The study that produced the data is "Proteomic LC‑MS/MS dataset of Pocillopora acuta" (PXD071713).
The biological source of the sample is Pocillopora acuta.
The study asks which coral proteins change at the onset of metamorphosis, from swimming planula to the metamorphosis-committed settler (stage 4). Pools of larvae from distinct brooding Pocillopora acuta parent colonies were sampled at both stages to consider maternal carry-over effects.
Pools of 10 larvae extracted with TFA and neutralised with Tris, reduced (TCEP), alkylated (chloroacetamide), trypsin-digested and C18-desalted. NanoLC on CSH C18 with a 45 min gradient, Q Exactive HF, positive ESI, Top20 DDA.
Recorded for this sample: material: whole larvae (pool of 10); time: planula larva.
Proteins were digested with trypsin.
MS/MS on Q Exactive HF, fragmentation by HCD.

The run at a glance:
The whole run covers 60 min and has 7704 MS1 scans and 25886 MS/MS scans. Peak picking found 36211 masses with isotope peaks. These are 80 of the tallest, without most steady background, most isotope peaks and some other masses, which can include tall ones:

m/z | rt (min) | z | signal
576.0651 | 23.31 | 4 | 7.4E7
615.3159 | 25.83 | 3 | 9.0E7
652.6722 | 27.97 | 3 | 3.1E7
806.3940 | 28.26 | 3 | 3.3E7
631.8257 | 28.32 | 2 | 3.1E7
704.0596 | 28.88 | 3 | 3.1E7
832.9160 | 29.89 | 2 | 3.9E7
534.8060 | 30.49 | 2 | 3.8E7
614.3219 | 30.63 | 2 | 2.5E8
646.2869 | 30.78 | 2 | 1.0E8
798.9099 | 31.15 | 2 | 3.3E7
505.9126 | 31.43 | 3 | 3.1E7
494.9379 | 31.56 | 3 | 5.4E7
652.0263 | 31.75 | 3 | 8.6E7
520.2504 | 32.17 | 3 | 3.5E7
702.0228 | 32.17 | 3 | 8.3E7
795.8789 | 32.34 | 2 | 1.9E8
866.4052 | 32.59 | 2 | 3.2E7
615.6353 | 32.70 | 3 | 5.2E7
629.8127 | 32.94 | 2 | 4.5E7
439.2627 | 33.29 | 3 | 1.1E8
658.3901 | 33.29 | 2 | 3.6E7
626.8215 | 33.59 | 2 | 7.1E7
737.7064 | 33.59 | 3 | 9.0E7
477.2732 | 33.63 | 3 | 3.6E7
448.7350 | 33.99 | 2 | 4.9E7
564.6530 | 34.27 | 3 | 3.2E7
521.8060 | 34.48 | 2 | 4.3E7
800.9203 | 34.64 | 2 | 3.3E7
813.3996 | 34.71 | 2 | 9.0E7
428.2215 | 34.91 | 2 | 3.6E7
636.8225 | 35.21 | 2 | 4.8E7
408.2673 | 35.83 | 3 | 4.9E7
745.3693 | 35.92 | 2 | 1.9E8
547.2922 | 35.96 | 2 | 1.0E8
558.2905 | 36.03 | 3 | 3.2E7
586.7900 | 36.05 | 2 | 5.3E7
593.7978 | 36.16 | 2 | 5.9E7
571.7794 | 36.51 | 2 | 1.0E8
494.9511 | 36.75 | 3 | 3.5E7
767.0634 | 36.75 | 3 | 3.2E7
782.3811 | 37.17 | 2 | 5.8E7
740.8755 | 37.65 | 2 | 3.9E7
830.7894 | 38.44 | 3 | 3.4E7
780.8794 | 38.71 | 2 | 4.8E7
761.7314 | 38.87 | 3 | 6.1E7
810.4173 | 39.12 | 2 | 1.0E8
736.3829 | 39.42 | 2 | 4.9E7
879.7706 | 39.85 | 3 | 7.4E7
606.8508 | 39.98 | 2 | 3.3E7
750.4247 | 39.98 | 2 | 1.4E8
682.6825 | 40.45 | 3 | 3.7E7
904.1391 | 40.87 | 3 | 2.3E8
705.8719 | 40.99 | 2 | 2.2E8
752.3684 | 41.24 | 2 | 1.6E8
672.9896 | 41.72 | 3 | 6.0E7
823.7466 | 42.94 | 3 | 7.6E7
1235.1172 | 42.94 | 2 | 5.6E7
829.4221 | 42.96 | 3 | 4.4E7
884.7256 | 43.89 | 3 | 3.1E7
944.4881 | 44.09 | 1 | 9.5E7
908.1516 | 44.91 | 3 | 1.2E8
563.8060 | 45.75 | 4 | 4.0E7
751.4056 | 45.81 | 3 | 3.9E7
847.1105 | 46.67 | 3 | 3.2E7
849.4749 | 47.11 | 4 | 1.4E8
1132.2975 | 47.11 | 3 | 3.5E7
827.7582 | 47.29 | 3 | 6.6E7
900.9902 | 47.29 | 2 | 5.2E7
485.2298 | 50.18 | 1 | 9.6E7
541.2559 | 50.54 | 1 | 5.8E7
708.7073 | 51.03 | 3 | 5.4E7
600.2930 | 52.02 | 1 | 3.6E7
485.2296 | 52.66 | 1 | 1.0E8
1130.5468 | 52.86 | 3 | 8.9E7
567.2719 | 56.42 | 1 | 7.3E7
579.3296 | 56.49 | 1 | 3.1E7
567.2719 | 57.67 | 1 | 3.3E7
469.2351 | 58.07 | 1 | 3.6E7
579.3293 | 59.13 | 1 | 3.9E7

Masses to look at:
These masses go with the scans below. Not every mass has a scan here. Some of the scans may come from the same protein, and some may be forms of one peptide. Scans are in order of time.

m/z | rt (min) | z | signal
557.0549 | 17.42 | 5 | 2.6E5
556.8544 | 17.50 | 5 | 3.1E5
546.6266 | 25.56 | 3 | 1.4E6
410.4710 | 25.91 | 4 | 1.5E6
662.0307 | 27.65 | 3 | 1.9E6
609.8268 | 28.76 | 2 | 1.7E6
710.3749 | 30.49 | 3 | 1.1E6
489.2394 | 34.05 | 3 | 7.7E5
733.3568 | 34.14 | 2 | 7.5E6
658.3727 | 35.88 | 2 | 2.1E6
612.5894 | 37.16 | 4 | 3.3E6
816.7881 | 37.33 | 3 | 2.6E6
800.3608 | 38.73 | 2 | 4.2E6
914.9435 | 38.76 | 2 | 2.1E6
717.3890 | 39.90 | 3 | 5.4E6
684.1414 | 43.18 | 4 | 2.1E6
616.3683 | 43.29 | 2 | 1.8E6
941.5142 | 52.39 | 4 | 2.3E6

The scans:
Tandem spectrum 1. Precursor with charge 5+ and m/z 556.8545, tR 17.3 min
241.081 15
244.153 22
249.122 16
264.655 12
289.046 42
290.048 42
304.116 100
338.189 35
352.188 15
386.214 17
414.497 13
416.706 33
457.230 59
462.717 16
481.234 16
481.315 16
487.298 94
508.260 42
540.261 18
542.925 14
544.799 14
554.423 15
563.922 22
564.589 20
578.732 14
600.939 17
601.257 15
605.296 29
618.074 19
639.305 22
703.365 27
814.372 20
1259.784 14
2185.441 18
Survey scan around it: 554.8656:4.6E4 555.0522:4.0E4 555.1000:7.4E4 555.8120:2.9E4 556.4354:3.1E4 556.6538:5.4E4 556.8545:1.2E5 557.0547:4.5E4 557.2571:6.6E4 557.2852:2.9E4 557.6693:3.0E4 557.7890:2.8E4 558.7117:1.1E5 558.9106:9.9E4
Peak labels:
- 244.15: y4^2
- 352.19: b5^2
- 416.71: b6^2
- 457.23: b3
- 481.23: b7^2
- 487.30: y4
- 508.26: y9^2
- 563.92: y15^3
- 605.30: y11^2
- 703.37: b5
Best hit: YRHVFEEEGEFM[Oxidation]GHGYNGHPSKR as its M+1 isotope
Estimated confidence: 90%

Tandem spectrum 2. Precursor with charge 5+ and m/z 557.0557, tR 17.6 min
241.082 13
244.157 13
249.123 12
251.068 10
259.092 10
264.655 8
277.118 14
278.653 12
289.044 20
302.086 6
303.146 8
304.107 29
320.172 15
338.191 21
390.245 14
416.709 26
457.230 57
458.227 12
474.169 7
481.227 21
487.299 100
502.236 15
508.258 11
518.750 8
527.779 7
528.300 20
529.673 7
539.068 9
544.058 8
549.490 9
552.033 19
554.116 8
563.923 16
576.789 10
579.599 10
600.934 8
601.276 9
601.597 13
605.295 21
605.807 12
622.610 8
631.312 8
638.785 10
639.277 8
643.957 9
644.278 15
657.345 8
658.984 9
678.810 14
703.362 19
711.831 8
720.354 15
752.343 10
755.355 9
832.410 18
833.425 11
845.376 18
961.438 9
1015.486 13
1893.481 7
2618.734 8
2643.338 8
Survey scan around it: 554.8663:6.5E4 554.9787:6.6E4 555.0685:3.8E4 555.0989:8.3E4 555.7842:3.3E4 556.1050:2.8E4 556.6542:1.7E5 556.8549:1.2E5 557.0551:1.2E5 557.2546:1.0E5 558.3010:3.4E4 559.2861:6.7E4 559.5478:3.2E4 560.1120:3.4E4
Peak labels:
- 241.08: internal-EE-H2O
- 244.16: y4^2
- 249.12: internal-FE-CO
- 259.09: internal-EE
- 277.12: internal-FE
- 278.65: b4^2
- 303.15: b2-NH3
- 320.17: b2
- 390.25: y3
- 416.71: b6^2
- 457.23: b3
- 481.23: b7^2
- 487.30: y4
- 508.26: y9^2
- 563.92: y15^3
- 576.79: y10^2
- 605.30: y11^2
- 638.79: b10^2
- 678.81: y12^2
- 703.36: b5
- 720.35: y13-CH4SO^2
- 752.34: y13^2
- 832.41: b6
- 845.38: y15^2
- 961.44: b7
Best hit: YRHVFEEEGEFM[Oxidation]GHGYNGHPSKR as its M+2 isotope
Estimated confidence: 99%

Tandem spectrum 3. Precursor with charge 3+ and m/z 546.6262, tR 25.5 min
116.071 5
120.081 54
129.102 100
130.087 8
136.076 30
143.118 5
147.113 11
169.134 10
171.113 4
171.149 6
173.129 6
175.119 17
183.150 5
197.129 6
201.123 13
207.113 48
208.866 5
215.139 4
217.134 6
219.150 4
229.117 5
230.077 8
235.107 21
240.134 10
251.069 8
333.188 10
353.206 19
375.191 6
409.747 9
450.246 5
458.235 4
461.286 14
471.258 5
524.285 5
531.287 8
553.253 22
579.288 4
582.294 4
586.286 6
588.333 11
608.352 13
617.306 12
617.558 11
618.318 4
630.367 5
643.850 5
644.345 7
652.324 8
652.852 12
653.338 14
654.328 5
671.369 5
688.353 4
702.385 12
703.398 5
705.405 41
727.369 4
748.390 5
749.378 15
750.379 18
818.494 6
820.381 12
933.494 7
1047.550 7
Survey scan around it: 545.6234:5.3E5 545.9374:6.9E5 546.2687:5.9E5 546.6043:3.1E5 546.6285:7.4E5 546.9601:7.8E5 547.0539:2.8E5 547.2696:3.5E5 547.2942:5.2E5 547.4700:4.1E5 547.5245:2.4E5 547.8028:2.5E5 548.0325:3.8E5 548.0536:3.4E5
Peak labels:
- 120.08: imm. F
- 175.12: y1
- 201.12: internal-VE-CO
- 207.11: a2
- 229.12: internal-VE
- 230.08: internal-ND
- 235.11: b2
- 333.19: y3
- 353.21: y6^2
- 409.75: y7^2
- 458.24: b8-H2O^2
- 461.29: y4
- 471.26: internal-VEKN
- 524.29: y9^2
- 588.33: y10^2
- 608.35: y5
- 643.85: y11-H2O^2
- 644.35: b11-H2O^2
- 652.85: y11^2
- 653.34: b11^2
- 702.39: y12^2
- 705.41: y6
- 818.49: y7
- 820.38: b7
- 1047.55: y9
Best hit: SFVEKNDLPFKTGR
Estimated confidence: 99%

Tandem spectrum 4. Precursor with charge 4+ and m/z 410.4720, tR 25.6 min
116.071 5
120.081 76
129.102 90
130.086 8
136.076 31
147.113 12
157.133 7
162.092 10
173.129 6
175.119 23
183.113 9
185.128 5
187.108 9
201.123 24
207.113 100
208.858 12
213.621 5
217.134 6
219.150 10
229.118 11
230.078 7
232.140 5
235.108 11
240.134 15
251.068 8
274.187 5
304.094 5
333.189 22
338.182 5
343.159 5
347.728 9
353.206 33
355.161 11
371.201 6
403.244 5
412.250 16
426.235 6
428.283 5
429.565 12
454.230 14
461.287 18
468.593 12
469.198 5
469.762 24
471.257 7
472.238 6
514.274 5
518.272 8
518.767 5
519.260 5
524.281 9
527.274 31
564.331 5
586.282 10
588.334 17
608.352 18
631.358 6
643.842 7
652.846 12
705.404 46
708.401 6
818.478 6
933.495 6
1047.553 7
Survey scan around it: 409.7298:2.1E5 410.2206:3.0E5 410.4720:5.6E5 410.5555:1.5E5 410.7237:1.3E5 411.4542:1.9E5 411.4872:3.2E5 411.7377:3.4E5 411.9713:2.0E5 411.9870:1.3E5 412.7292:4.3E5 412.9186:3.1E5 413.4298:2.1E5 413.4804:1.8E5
Peak labels:
- 120.08: imm. F
- 175.12: y1
- 201.12: internal-VE-CO
- 207.11: a2
- 229.12: internal-VE
- 230.08: internal-ND
- 232.14: y2
- 235.11: b2
- 333.19: y3
- 343.16: internal-NDL
- 353.21: y6^2
- 461.29: y4
- 468.59: y12^3
- 471.26: internal-VEKN
- 524.28: y9^2
- 588.33: y10^2
- 608.35: y5
- 643.84: y11-H2O^2
- 652.85: y11^2
- 705.40: y6
- 1047.55: y9
Best hit: SFVEKNDLPFKTGR as its M+1 isotope
Estimated confidence: 99%

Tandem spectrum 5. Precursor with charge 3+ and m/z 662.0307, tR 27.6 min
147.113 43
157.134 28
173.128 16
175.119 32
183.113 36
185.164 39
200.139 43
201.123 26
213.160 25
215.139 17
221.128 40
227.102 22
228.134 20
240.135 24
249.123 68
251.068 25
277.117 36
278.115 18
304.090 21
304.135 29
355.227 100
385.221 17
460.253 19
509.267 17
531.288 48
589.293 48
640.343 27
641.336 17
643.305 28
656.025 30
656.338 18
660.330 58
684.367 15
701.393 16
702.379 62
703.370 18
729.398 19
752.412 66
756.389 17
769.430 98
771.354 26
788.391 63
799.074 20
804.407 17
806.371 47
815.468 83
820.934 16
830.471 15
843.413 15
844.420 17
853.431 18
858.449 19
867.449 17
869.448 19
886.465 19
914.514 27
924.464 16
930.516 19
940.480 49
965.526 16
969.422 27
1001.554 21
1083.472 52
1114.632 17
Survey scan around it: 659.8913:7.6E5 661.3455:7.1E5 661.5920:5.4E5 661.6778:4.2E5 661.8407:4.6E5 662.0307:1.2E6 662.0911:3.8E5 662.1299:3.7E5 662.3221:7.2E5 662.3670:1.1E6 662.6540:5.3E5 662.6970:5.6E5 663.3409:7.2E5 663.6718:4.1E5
Peak labels:
- 147.11: y1
- 200.14: a2
- 201.12: y2-NH3
- 228.13: b2
- 460.25: y4
- 509.27: b5-H2O
- 589.29: y5
- 656.03: p-H2O^3
- 656.34: y12-H2O^2
- 684.37: y6-H2O
- 702.38: y6
- 729.40: y13^2
- 815.47: y7
- 924.46: b9-NH3
Best hit: QVADLKATNEVLLEQNAK
Estimated confidence: 90%
Probably co-isolated: KGDINDYYNIQEGELGR (3+), giving y1 175.12, y5 531.29, b6 643.31, y6 660.33, y7 788.39, b7 806.37, b9 1083.47

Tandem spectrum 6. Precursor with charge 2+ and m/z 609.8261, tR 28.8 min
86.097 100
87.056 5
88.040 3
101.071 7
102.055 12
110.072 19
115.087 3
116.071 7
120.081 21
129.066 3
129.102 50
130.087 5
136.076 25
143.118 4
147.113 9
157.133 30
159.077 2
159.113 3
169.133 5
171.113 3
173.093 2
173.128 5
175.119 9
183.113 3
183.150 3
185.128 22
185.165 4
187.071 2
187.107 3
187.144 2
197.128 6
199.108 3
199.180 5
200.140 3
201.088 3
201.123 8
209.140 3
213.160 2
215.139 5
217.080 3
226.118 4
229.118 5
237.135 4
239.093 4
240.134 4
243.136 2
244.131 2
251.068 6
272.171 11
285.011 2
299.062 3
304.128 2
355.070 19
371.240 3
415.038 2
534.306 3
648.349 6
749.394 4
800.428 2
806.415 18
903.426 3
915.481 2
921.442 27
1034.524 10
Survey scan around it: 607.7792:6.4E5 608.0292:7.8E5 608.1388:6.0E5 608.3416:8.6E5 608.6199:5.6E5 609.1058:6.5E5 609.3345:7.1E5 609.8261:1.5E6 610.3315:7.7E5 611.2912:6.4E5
Peak labels:
- 86.10: imm. L/I
- 87.06: imm. N
- 88.04: imm. D
- 136.08: imm. Y
- 157.13: a2
- 159.08: internal-GT
- 169.13: internal-VP-CO
- 175.12: y1
- 185.13: b2
- 197.13: internal-VP
- 201.12: internal-ID-CO
- 229.12: internal-ID
- 272.17: y2
- 371.24: y3
- 534.31: y4
- 648.35: y5
- 749.39: y6
- 806.42: y7
- 903.43: y8-H2O
- 921.44: y8
- 1034.52: y9
Best hit: ALIDGTNYVPR
Estimated confidence: 99%

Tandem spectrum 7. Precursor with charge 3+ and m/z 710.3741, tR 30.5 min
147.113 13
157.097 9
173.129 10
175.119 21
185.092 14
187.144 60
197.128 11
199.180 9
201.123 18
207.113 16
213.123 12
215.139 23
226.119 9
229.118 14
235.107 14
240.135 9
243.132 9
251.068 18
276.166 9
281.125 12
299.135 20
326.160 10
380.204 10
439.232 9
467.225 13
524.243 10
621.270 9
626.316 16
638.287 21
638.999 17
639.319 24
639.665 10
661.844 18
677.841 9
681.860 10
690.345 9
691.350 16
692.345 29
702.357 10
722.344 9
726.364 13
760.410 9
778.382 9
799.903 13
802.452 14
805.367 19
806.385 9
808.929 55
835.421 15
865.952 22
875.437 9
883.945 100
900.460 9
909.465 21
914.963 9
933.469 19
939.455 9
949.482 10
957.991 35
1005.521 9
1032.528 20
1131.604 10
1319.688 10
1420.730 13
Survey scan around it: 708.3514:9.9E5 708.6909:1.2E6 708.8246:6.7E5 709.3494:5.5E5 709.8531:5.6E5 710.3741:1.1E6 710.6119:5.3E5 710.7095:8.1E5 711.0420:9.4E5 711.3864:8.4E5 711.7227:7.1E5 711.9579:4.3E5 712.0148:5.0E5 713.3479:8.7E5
Peak labels:
- 157.10: internal-PS-CO
- 173.13: internal-VT-CO
- 175.12: y1
- 185.09: internal-PS
- 187.14: a2
- 197.13: b2-H2O
- 201.12: internal-VT
- 215.14: b2
- 281.13: internal-PSN-H2O
- 299.14: internal-PSN
- 639.00: y18^3
- 690.35: y6
- 702.36: y13-NH3^2
- 760.41: y14^2
- 805.37: y7
- 808.93: y15^2
- 865.95: y16^2
- 883.95: b17-H2O^2
- 900.46: y17-H2O^2
- 909.47: y17^2
- 933.47: y8
- 949.48: y18-NH3^2
- 957.99: y18^2
- 1005.52: y19-H2O^2
- 1032.53: y9
- 1131.60: y10
- 1319.69: y12
- 1420.73: y13
Best hit: TLPSNPVTSTVVKDEESGIR
Estimated confidence: 99%

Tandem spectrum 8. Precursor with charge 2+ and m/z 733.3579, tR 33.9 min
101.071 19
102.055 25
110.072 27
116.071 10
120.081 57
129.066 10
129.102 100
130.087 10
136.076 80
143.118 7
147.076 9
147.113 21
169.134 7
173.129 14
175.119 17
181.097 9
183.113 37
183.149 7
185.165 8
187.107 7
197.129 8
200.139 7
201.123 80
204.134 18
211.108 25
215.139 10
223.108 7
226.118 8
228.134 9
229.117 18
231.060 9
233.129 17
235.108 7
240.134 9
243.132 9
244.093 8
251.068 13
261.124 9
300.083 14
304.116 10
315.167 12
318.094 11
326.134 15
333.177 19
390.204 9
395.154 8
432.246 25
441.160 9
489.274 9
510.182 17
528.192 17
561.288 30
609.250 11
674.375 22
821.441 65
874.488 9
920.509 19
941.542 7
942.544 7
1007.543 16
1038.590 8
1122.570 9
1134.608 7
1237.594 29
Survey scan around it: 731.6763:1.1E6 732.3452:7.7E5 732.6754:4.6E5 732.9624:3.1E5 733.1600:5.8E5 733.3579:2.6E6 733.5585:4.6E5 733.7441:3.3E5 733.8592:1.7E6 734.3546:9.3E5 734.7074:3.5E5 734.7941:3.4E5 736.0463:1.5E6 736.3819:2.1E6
Peak labels:
- 102.06: a1
- 120.08: imm. F
- 129.10: y1-H2O
- 130.09: y1-NH3
- 147.11: y1
- 187.11: y2-NH3
- 201.12: a2
- 204.13: y2
- 211.11: b2-H2O
- 215.14: internal-IE-CO
- 229.12: b2
- 231.06: internal-DD
- 243.13: internal-IE
- 300.08: internal-DDS-H2O
- 315.17: y3-H2O
- 318.09: internal-DDS
- 326.13: b3-H2O
- 333.18: y3
- 390.20: internal-FIE
- 432.25: y4
- 441.16: b4-H2O
- 489.27: internal-VFIE
- 528.19: b5-H2O
- 561.29: y5
- 674.38: y6
- 821.44: y7
- 920.51: y8
- 1007.54: y9
- 1122.57: y10
- 1237.59: y11
Best hit: EVDDSVFIEVEGK
Estimated confidence: 99%

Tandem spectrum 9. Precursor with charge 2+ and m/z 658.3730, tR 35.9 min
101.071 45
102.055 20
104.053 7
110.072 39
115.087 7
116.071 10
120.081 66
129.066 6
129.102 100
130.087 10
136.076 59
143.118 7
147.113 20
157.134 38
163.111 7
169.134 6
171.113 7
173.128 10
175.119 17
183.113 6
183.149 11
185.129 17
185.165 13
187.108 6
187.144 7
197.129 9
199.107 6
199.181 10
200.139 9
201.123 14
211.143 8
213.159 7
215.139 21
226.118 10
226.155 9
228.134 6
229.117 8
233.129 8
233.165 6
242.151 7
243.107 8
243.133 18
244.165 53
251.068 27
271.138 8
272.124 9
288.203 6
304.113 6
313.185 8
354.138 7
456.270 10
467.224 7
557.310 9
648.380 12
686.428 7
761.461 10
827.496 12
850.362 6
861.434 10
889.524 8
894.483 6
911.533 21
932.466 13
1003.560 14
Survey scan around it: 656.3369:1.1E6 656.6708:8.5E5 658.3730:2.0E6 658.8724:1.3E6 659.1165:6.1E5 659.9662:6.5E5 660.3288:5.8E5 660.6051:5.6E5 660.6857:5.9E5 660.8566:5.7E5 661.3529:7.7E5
Peak labels:
- 101.07: imm. Q
- 120.08: imm. F
- 129.10: y1-H2O
- 130.09: y1-NH3
- 147.11: y1
- 157.13: a2
- 185.13: b2
- 226.16: y2-H2O
- 242.15: internal-GAL
- 243.11: internal-NGA
- 244.17: y2
- 313.19: b3
- 467.22: b5-NH3
- 557.31: y11-H2O^2
- 648.38: y6
- 761.46: y7
- 889.52: y9
- 1003.56: y10
Best hit: ALQNGALGSFIPK
Estimated confidence: 99%

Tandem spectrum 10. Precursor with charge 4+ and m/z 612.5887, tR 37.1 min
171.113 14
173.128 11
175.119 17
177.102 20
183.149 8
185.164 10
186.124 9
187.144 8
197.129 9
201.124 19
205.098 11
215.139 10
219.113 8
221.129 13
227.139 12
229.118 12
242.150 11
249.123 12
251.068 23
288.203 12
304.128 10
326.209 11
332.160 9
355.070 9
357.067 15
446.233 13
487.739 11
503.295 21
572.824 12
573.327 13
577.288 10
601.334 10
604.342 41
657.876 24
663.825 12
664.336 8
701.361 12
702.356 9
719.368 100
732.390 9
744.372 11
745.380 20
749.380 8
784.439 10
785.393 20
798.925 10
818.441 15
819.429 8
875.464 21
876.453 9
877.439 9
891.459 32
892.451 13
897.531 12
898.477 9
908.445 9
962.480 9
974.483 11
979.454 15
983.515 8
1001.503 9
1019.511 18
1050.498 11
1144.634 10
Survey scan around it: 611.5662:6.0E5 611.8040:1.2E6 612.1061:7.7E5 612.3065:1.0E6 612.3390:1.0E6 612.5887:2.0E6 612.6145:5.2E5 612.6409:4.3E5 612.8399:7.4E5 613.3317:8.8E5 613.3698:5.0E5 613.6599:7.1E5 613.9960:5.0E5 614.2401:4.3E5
Peak labels:
- 171.11: b2
- 175.12: y1
- 242.15: internal-ALG
- 288.20: y2
- 503.30: y4
- 572.82: b11^2
- 573.33: b11^2 iso1
- 604.34: y5
- 657.88: b13^2
- 701.36: y6-H2O
- 719.37: y6
- 818.44: y7
- 875.46: y8
- 962.48: y9
- 1001.50: y10-H2O
- 1019.51: y10
- 1144.63: b11
Best hit: GIKDKGVEVFALGIGSGVDTSQLR as its M+1 isotope
Estimated confidence: 99%

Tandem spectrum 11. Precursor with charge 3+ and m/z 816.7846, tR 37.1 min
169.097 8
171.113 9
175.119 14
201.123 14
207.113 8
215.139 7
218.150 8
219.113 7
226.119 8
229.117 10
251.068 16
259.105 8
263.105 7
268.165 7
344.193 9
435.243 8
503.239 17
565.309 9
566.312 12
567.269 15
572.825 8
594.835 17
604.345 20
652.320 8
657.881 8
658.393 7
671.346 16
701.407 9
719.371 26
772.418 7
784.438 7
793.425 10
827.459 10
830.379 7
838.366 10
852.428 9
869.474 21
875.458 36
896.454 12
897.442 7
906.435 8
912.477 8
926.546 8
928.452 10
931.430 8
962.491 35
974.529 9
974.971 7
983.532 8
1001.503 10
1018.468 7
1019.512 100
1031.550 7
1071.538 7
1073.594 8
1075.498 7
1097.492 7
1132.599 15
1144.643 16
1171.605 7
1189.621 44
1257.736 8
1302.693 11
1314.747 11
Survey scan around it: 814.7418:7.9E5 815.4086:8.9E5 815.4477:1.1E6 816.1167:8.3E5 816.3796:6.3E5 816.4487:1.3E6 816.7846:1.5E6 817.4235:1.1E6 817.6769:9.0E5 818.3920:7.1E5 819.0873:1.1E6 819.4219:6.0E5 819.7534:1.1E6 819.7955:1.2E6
Peak labels:
- 171.11: b2
- 175.12: y1
- 201.12: internal-VE-CO
- 219.11: internal-FA
- 229.12: internal-VE
- 572.83: b11^2
- 604.35: y5
- 657.88: b13^2
- 719.37: y6
- 827.46: b8
- 875.46: y8
- 926.55: b9
- 962.49: y9
- 1001.50: y10-H2O
- 1019.51: y10
- 1073.59: b10
- 1132.60: y11
- 1144.64: b11
- 1171.61: y12-H2O
- 1189.62: y12
- 1257.74: b12
- 1302.69: y13
- 1314.75: b13
Best hit: GIKDKGVEVFALGIGSGVDTSQLR as its M+2 isotope
Estimated confidence: 99%

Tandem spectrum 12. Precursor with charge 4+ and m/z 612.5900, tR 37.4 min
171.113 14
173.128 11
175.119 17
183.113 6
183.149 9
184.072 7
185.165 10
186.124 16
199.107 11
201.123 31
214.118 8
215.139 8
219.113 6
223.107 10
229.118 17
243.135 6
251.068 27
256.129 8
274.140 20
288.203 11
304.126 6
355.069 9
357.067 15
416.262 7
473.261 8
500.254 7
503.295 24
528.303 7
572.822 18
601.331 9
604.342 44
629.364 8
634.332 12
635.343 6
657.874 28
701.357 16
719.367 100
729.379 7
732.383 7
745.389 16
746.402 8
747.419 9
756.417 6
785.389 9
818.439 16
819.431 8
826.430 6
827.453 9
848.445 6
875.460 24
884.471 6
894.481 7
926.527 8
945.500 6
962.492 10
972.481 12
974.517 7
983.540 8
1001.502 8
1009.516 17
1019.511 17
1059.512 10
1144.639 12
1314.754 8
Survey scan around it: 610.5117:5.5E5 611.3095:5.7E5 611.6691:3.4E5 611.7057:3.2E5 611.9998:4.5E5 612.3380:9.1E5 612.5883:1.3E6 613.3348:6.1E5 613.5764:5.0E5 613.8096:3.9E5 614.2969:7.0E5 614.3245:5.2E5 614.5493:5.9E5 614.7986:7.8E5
Peak labels:
- 171.11: b2
- 175.12: y1
- 186.12: internal-KG
- 199.11: b4-NH3^2
- 201.12: internal-VE-CO
- 219.11: internal-FA
- 229.12: internal-VE
- 288.20: y2
- 416.26: y3
- 503.30: y4
- 528.30: b10-H2O^2
- 572.82: b11^2
- 604.34: y5
- 629.36: b12^2
- 657.87: b13^2
- 701.36: y6-H2O
- 719.37: y6
- 818.44: y7
- 875.46: y8
- 926.53: b9
- 962.49: y9
- 1001.50: y10-H2O
- 1019.51: y10
- 1144.64: b11
- 1314.75: b13
Best hit: GIKDKGVEVFALGIGSGVDTSQLR as its M+1 isotope
Estimated confidence: 99%

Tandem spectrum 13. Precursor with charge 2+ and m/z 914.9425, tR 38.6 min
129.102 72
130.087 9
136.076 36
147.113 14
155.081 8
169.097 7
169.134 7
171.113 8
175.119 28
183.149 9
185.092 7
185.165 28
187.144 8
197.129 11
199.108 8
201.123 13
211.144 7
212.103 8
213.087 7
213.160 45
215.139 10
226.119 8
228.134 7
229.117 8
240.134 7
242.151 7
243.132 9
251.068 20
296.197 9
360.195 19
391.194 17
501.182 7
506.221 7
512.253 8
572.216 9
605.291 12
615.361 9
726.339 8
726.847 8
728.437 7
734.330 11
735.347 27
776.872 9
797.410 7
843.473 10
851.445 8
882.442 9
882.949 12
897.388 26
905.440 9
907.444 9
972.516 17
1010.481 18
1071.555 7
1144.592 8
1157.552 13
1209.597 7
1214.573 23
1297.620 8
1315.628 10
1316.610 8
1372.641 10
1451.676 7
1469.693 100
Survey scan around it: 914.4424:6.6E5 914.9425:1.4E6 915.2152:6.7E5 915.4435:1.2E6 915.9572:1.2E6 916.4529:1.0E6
Peak labels:
- 136.08: imm. Y
- 155.08: internal-PG
- 175.12: y1
- 185.17: a2
- 201.12: internal-EV-CO
- 213.16: b2
- 229.12: internal-EV
- 296.20: b3-CH4SO
- 360.20: b3
- 391.19: y3
- 506.22: y4
- 605.29: y5
- 726.34: y13-H2O^2
- 726.85: y13-H2O^2 iso1
- 734.33: y6
- 735.35: y13^2
- 882.95: p-CH4SO^2
- 897.39: y7
- 1010.48: y8
- 1157.55: y9
- 1214.57: y10
- 1297.62: y11-H2O
- 1315.63: y11
- 1372.64: y12
- 1451.68: y13-H2O
- 1469.69: y13
Best hit: VLM[Oxidation]PGTGFLYEVDTDR
Estimated confidence: 99%

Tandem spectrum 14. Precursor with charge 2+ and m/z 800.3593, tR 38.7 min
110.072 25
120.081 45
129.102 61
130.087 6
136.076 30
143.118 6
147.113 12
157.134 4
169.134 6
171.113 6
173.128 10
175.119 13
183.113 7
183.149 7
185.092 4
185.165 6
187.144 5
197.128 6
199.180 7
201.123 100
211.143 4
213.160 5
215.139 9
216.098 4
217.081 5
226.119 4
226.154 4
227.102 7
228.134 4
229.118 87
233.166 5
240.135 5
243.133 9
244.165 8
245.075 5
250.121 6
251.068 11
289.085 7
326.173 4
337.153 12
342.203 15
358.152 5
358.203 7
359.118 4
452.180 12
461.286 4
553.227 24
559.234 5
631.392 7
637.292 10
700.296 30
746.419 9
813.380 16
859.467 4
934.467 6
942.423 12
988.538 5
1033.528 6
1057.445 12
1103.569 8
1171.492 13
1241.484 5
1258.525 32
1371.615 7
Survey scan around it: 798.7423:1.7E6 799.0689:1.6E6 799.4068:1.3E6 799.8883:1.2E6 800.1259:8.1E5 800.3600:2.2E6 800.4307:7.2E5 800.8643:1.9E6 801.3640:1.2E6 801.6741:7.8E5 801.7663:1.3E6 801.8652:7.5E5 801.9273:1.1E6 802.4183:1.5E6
Peak labels:
- 120.08: imm. F
- 129.10: y1-H2O
- 130.09: y1-NH3
- 147.11: y1
- 201.12: a2
- 215.14: internal-EL-CO
- 217.08: internal-TD
- 229.12: b2
- 243.13: internal-EL
- 245.08: internal-DE
- 250.12: y2
- 337.15: y3
- 342.20: b3
- 359.12: internal-NDE
- 452.18: y4
- 553.23: y5
- 700.30: y6
- 813.38: y7
- 942.42: y8
- 1057.45: y9
- 1171.49: y10
- 1258.53: y11
- 1371.62: y12
Best hit: DLLSNDELFTDSCK
Estimated confidence: 90%

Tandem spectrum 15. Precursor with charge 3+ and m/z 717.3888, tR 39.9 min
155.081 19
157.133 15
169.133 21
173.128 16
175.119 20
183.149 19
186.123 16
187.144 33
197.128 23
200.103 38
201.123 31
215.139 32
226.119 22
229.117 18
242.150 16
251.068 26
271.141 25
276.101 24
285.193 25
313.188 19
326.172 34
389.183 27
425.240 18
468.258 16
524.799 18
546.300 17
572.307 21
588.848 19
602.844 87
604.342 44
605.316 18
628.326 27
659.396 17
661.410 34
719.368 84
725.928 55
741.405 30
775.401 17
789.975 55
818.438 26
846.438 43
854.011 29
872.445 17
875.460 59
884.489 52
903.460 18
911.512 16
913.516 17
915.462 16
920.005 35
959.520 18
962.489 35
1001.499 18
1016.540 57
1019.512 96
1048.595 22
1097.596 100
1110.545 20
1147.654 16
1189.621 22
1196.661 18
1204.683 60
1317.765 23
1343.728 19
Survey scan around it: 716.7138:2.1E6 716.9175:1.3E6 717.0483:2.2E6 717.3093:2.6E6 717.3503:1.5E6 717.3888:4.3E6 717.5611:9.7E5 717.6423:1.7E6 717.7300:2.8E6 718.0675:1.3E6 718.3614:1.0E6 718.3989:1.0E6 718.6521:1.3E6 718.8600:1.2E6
Peak labels:
- 175.12: y1
- 226.12: b2-H2O
- 242.15: internal-ALG
- 285.19: internal-KGV
- 604.34: y5
- 628.33: b6
- 719.37: y6
- 775.40: b7
- 818.44: y7
- 846.44: b8
- 875.46: y8
- 959.52: b9
- 962.49: y9
- 1001.50: y10-H2O
- 1016.54: b10
- 1019.51: y10
- 1189.62: y12
Best hit: DKGVEVFALGIGSGVDTSQLR as its M+2 isotope
Estimated confidence: 99%

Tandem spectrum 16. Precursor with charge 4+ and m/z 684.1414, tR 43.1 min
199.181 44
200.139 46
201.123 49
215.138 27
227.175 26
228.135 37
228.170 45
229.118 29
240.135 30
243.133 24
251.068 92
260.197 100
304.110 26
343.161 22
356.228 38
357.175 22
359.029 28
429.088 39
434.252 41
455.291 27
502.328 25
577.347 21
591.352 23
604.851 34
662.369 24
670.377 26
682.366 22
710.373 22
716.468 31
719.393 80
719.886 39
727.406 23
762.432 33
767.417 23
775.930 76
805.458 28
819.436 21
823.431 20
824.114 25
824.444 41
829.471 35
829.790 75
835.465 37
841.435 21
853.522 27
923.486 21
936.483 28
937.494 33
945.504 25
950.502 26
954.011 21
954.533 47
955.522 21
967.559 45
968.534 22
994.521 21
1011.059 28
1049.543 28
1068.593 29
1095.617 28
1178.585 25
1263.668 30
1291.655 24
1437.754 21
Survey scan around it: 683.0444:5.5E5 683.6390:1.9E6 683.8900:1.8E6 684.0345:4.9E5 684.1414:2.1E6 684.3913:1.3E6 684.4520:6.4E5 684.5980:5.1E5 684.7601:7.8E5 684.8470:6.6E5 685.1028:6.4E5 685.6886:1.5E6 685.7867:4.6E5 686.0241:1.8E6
Peak labels:
- 228.17: b2
- 260.20: y2
- 343.16: internal-IND
- 356.23: b3
- 357.18: internal-QVE
- 455.29: b4
- 502.33: y4
- 591.35: b10^2
- 604.85: y10^2
- 662.37: y11^2
- 710.37: y12-H2O^2
- 716.47: y6
- 719.39: y12^2
- 762.43: b13^2
- 767.42: y13-NH3^2
- 775.93: y13^2
- 835.47: y21^3
- 853.52: y7
- 945.50: y16-NH3^2
- 954.01: y16^2
- 967.56: y8
- 1068.59: b9
- 1095.62: y9
- 1437.75: y12
Best hit: VKQVEKLENIINDLQNHTILELK as its M+2 isotope
Estimated confidence: 99%

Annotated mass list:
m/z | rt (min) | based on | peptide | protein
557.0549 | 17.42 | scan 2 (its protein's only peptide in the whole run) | YRHVFEEEGEFM[Oxidation]GHGYNGHPSKR as its M+2 isotope | C3H1-type domain-containing protein (A0A3M6UXZ5) (rests on one peptide)
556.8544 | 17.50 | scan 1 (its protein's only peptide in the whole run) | YRHVFEEEGEFM[Oxidation]GHGYNGHPSKR as its M+1 isotope | C3H1-type domain-containing protein (A0A3M6UXZ5) (rests on one peptide)
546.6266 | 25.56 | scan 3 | SFVEKNDLPFKTGR | VWFA domain-containing protein (A0A3M6ULB2)
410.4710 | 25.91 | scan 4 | SFVEKNDLPFKTGR as its M+1 isotope | VWFA domain-containing protein (A0A3M6ULB2)
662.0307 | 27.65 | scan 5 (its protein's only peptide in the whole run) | QVADLKATNEVLLEQNAK | C3H1-type domain-containing protein (A0A3M6UXZ5) (rests on one peptide)
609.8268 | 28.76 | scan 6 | ALIDGTNYVPR | Uncharacterized protein (A0A3M6URF6)
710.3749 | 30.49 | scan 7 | TLPSNPVTSTVVKDEESGIR | Uncharacterized protein (A0A3M6T680)
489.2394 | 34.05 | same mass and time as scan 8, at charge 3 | EVDDSVFIEVEGK | Translationally-controlled tumor protein homolog (A0A3M6V4F1)
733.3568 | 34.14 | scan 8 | EVDDSVFIEVEGK | Translationally-controlled tumor protein homolog (A0A3M6V4F1)
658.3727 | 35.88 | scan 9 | ALQNGALGSFIPK | Uncharacterized protein (A0A3M6URF6)
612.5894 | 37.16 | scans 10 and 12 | GIKDKGVEVFALGIGSGVDTSQLR as its M+1 isotope | a variant or close relative of Uncharacterized protein (A0A3M6URF6)
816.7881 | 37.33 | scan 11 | GIKDKGVEVFALGIGSGVDTSQLR as its M+2 isotope | a variant or close relative of Uncharacterized protein (A0A3M6URF6)
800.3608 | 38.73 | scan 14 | DLLSNDELFTDSCK | Translationally-controlled tumor protein homolog (A0A3M6V4F1)
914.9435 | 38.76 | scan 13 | VLM[Oxidation]PGTGFLYEVDTDR | VWFA domain-containing protein (A0A3M6ULB2)
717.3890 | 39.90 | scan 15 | DKGVEVFALGIGSGVDTSQLR as its M+2 isotope | a variant or close relative of Uncharacterized protein (A0A3M6URF6)
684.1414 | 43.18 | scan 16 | VKQVEKLENIINDLQNHTILELK as its M+2 isotope | Uncharacterized protein (A0A3M6T680)
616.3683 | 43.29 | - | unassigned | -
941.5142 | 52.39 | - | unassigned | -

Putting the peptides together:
- Scans 1, 2 and 5: 2 peptides of C3H1-type domain-containing protein (pdam_00006425, A0A3M6UXZ5, Pocillopora damicornis). These scans cover residues 134-156 and 186-203 of its 294 residues.
- Scans 3, 4 and 13: 2 peptides of VWFA domain-containing protein (pdam_00013171, A0A3M6ULB2, Pocillopora damicornis). These scans cover residues 467-480 and 545-560 of its 560 residues.
- Scans 6, 9, 10, 11, 12 and 15: 4 peptides of Uncharacterized protein (pdam_00011689, A0A3M6URF6, Pocillopora damicornis) or of its close relatives.
- Scans 7 and 16: 2 peptides of Uncharacterized protein (pdam_00001020, A0A3M6T680, Pocillopora damicornis). These scans cover residues 11-30 and 142-164 of its 2857 residues.
- Scans 8 and 14: 2 peptides of Translationally-controlled tumor protein homolog (pdam_00014299, A0A3M6V4F1, Pocillopora damicornis). These scans cover residues 6-19 and 22-34 of its 496 residues.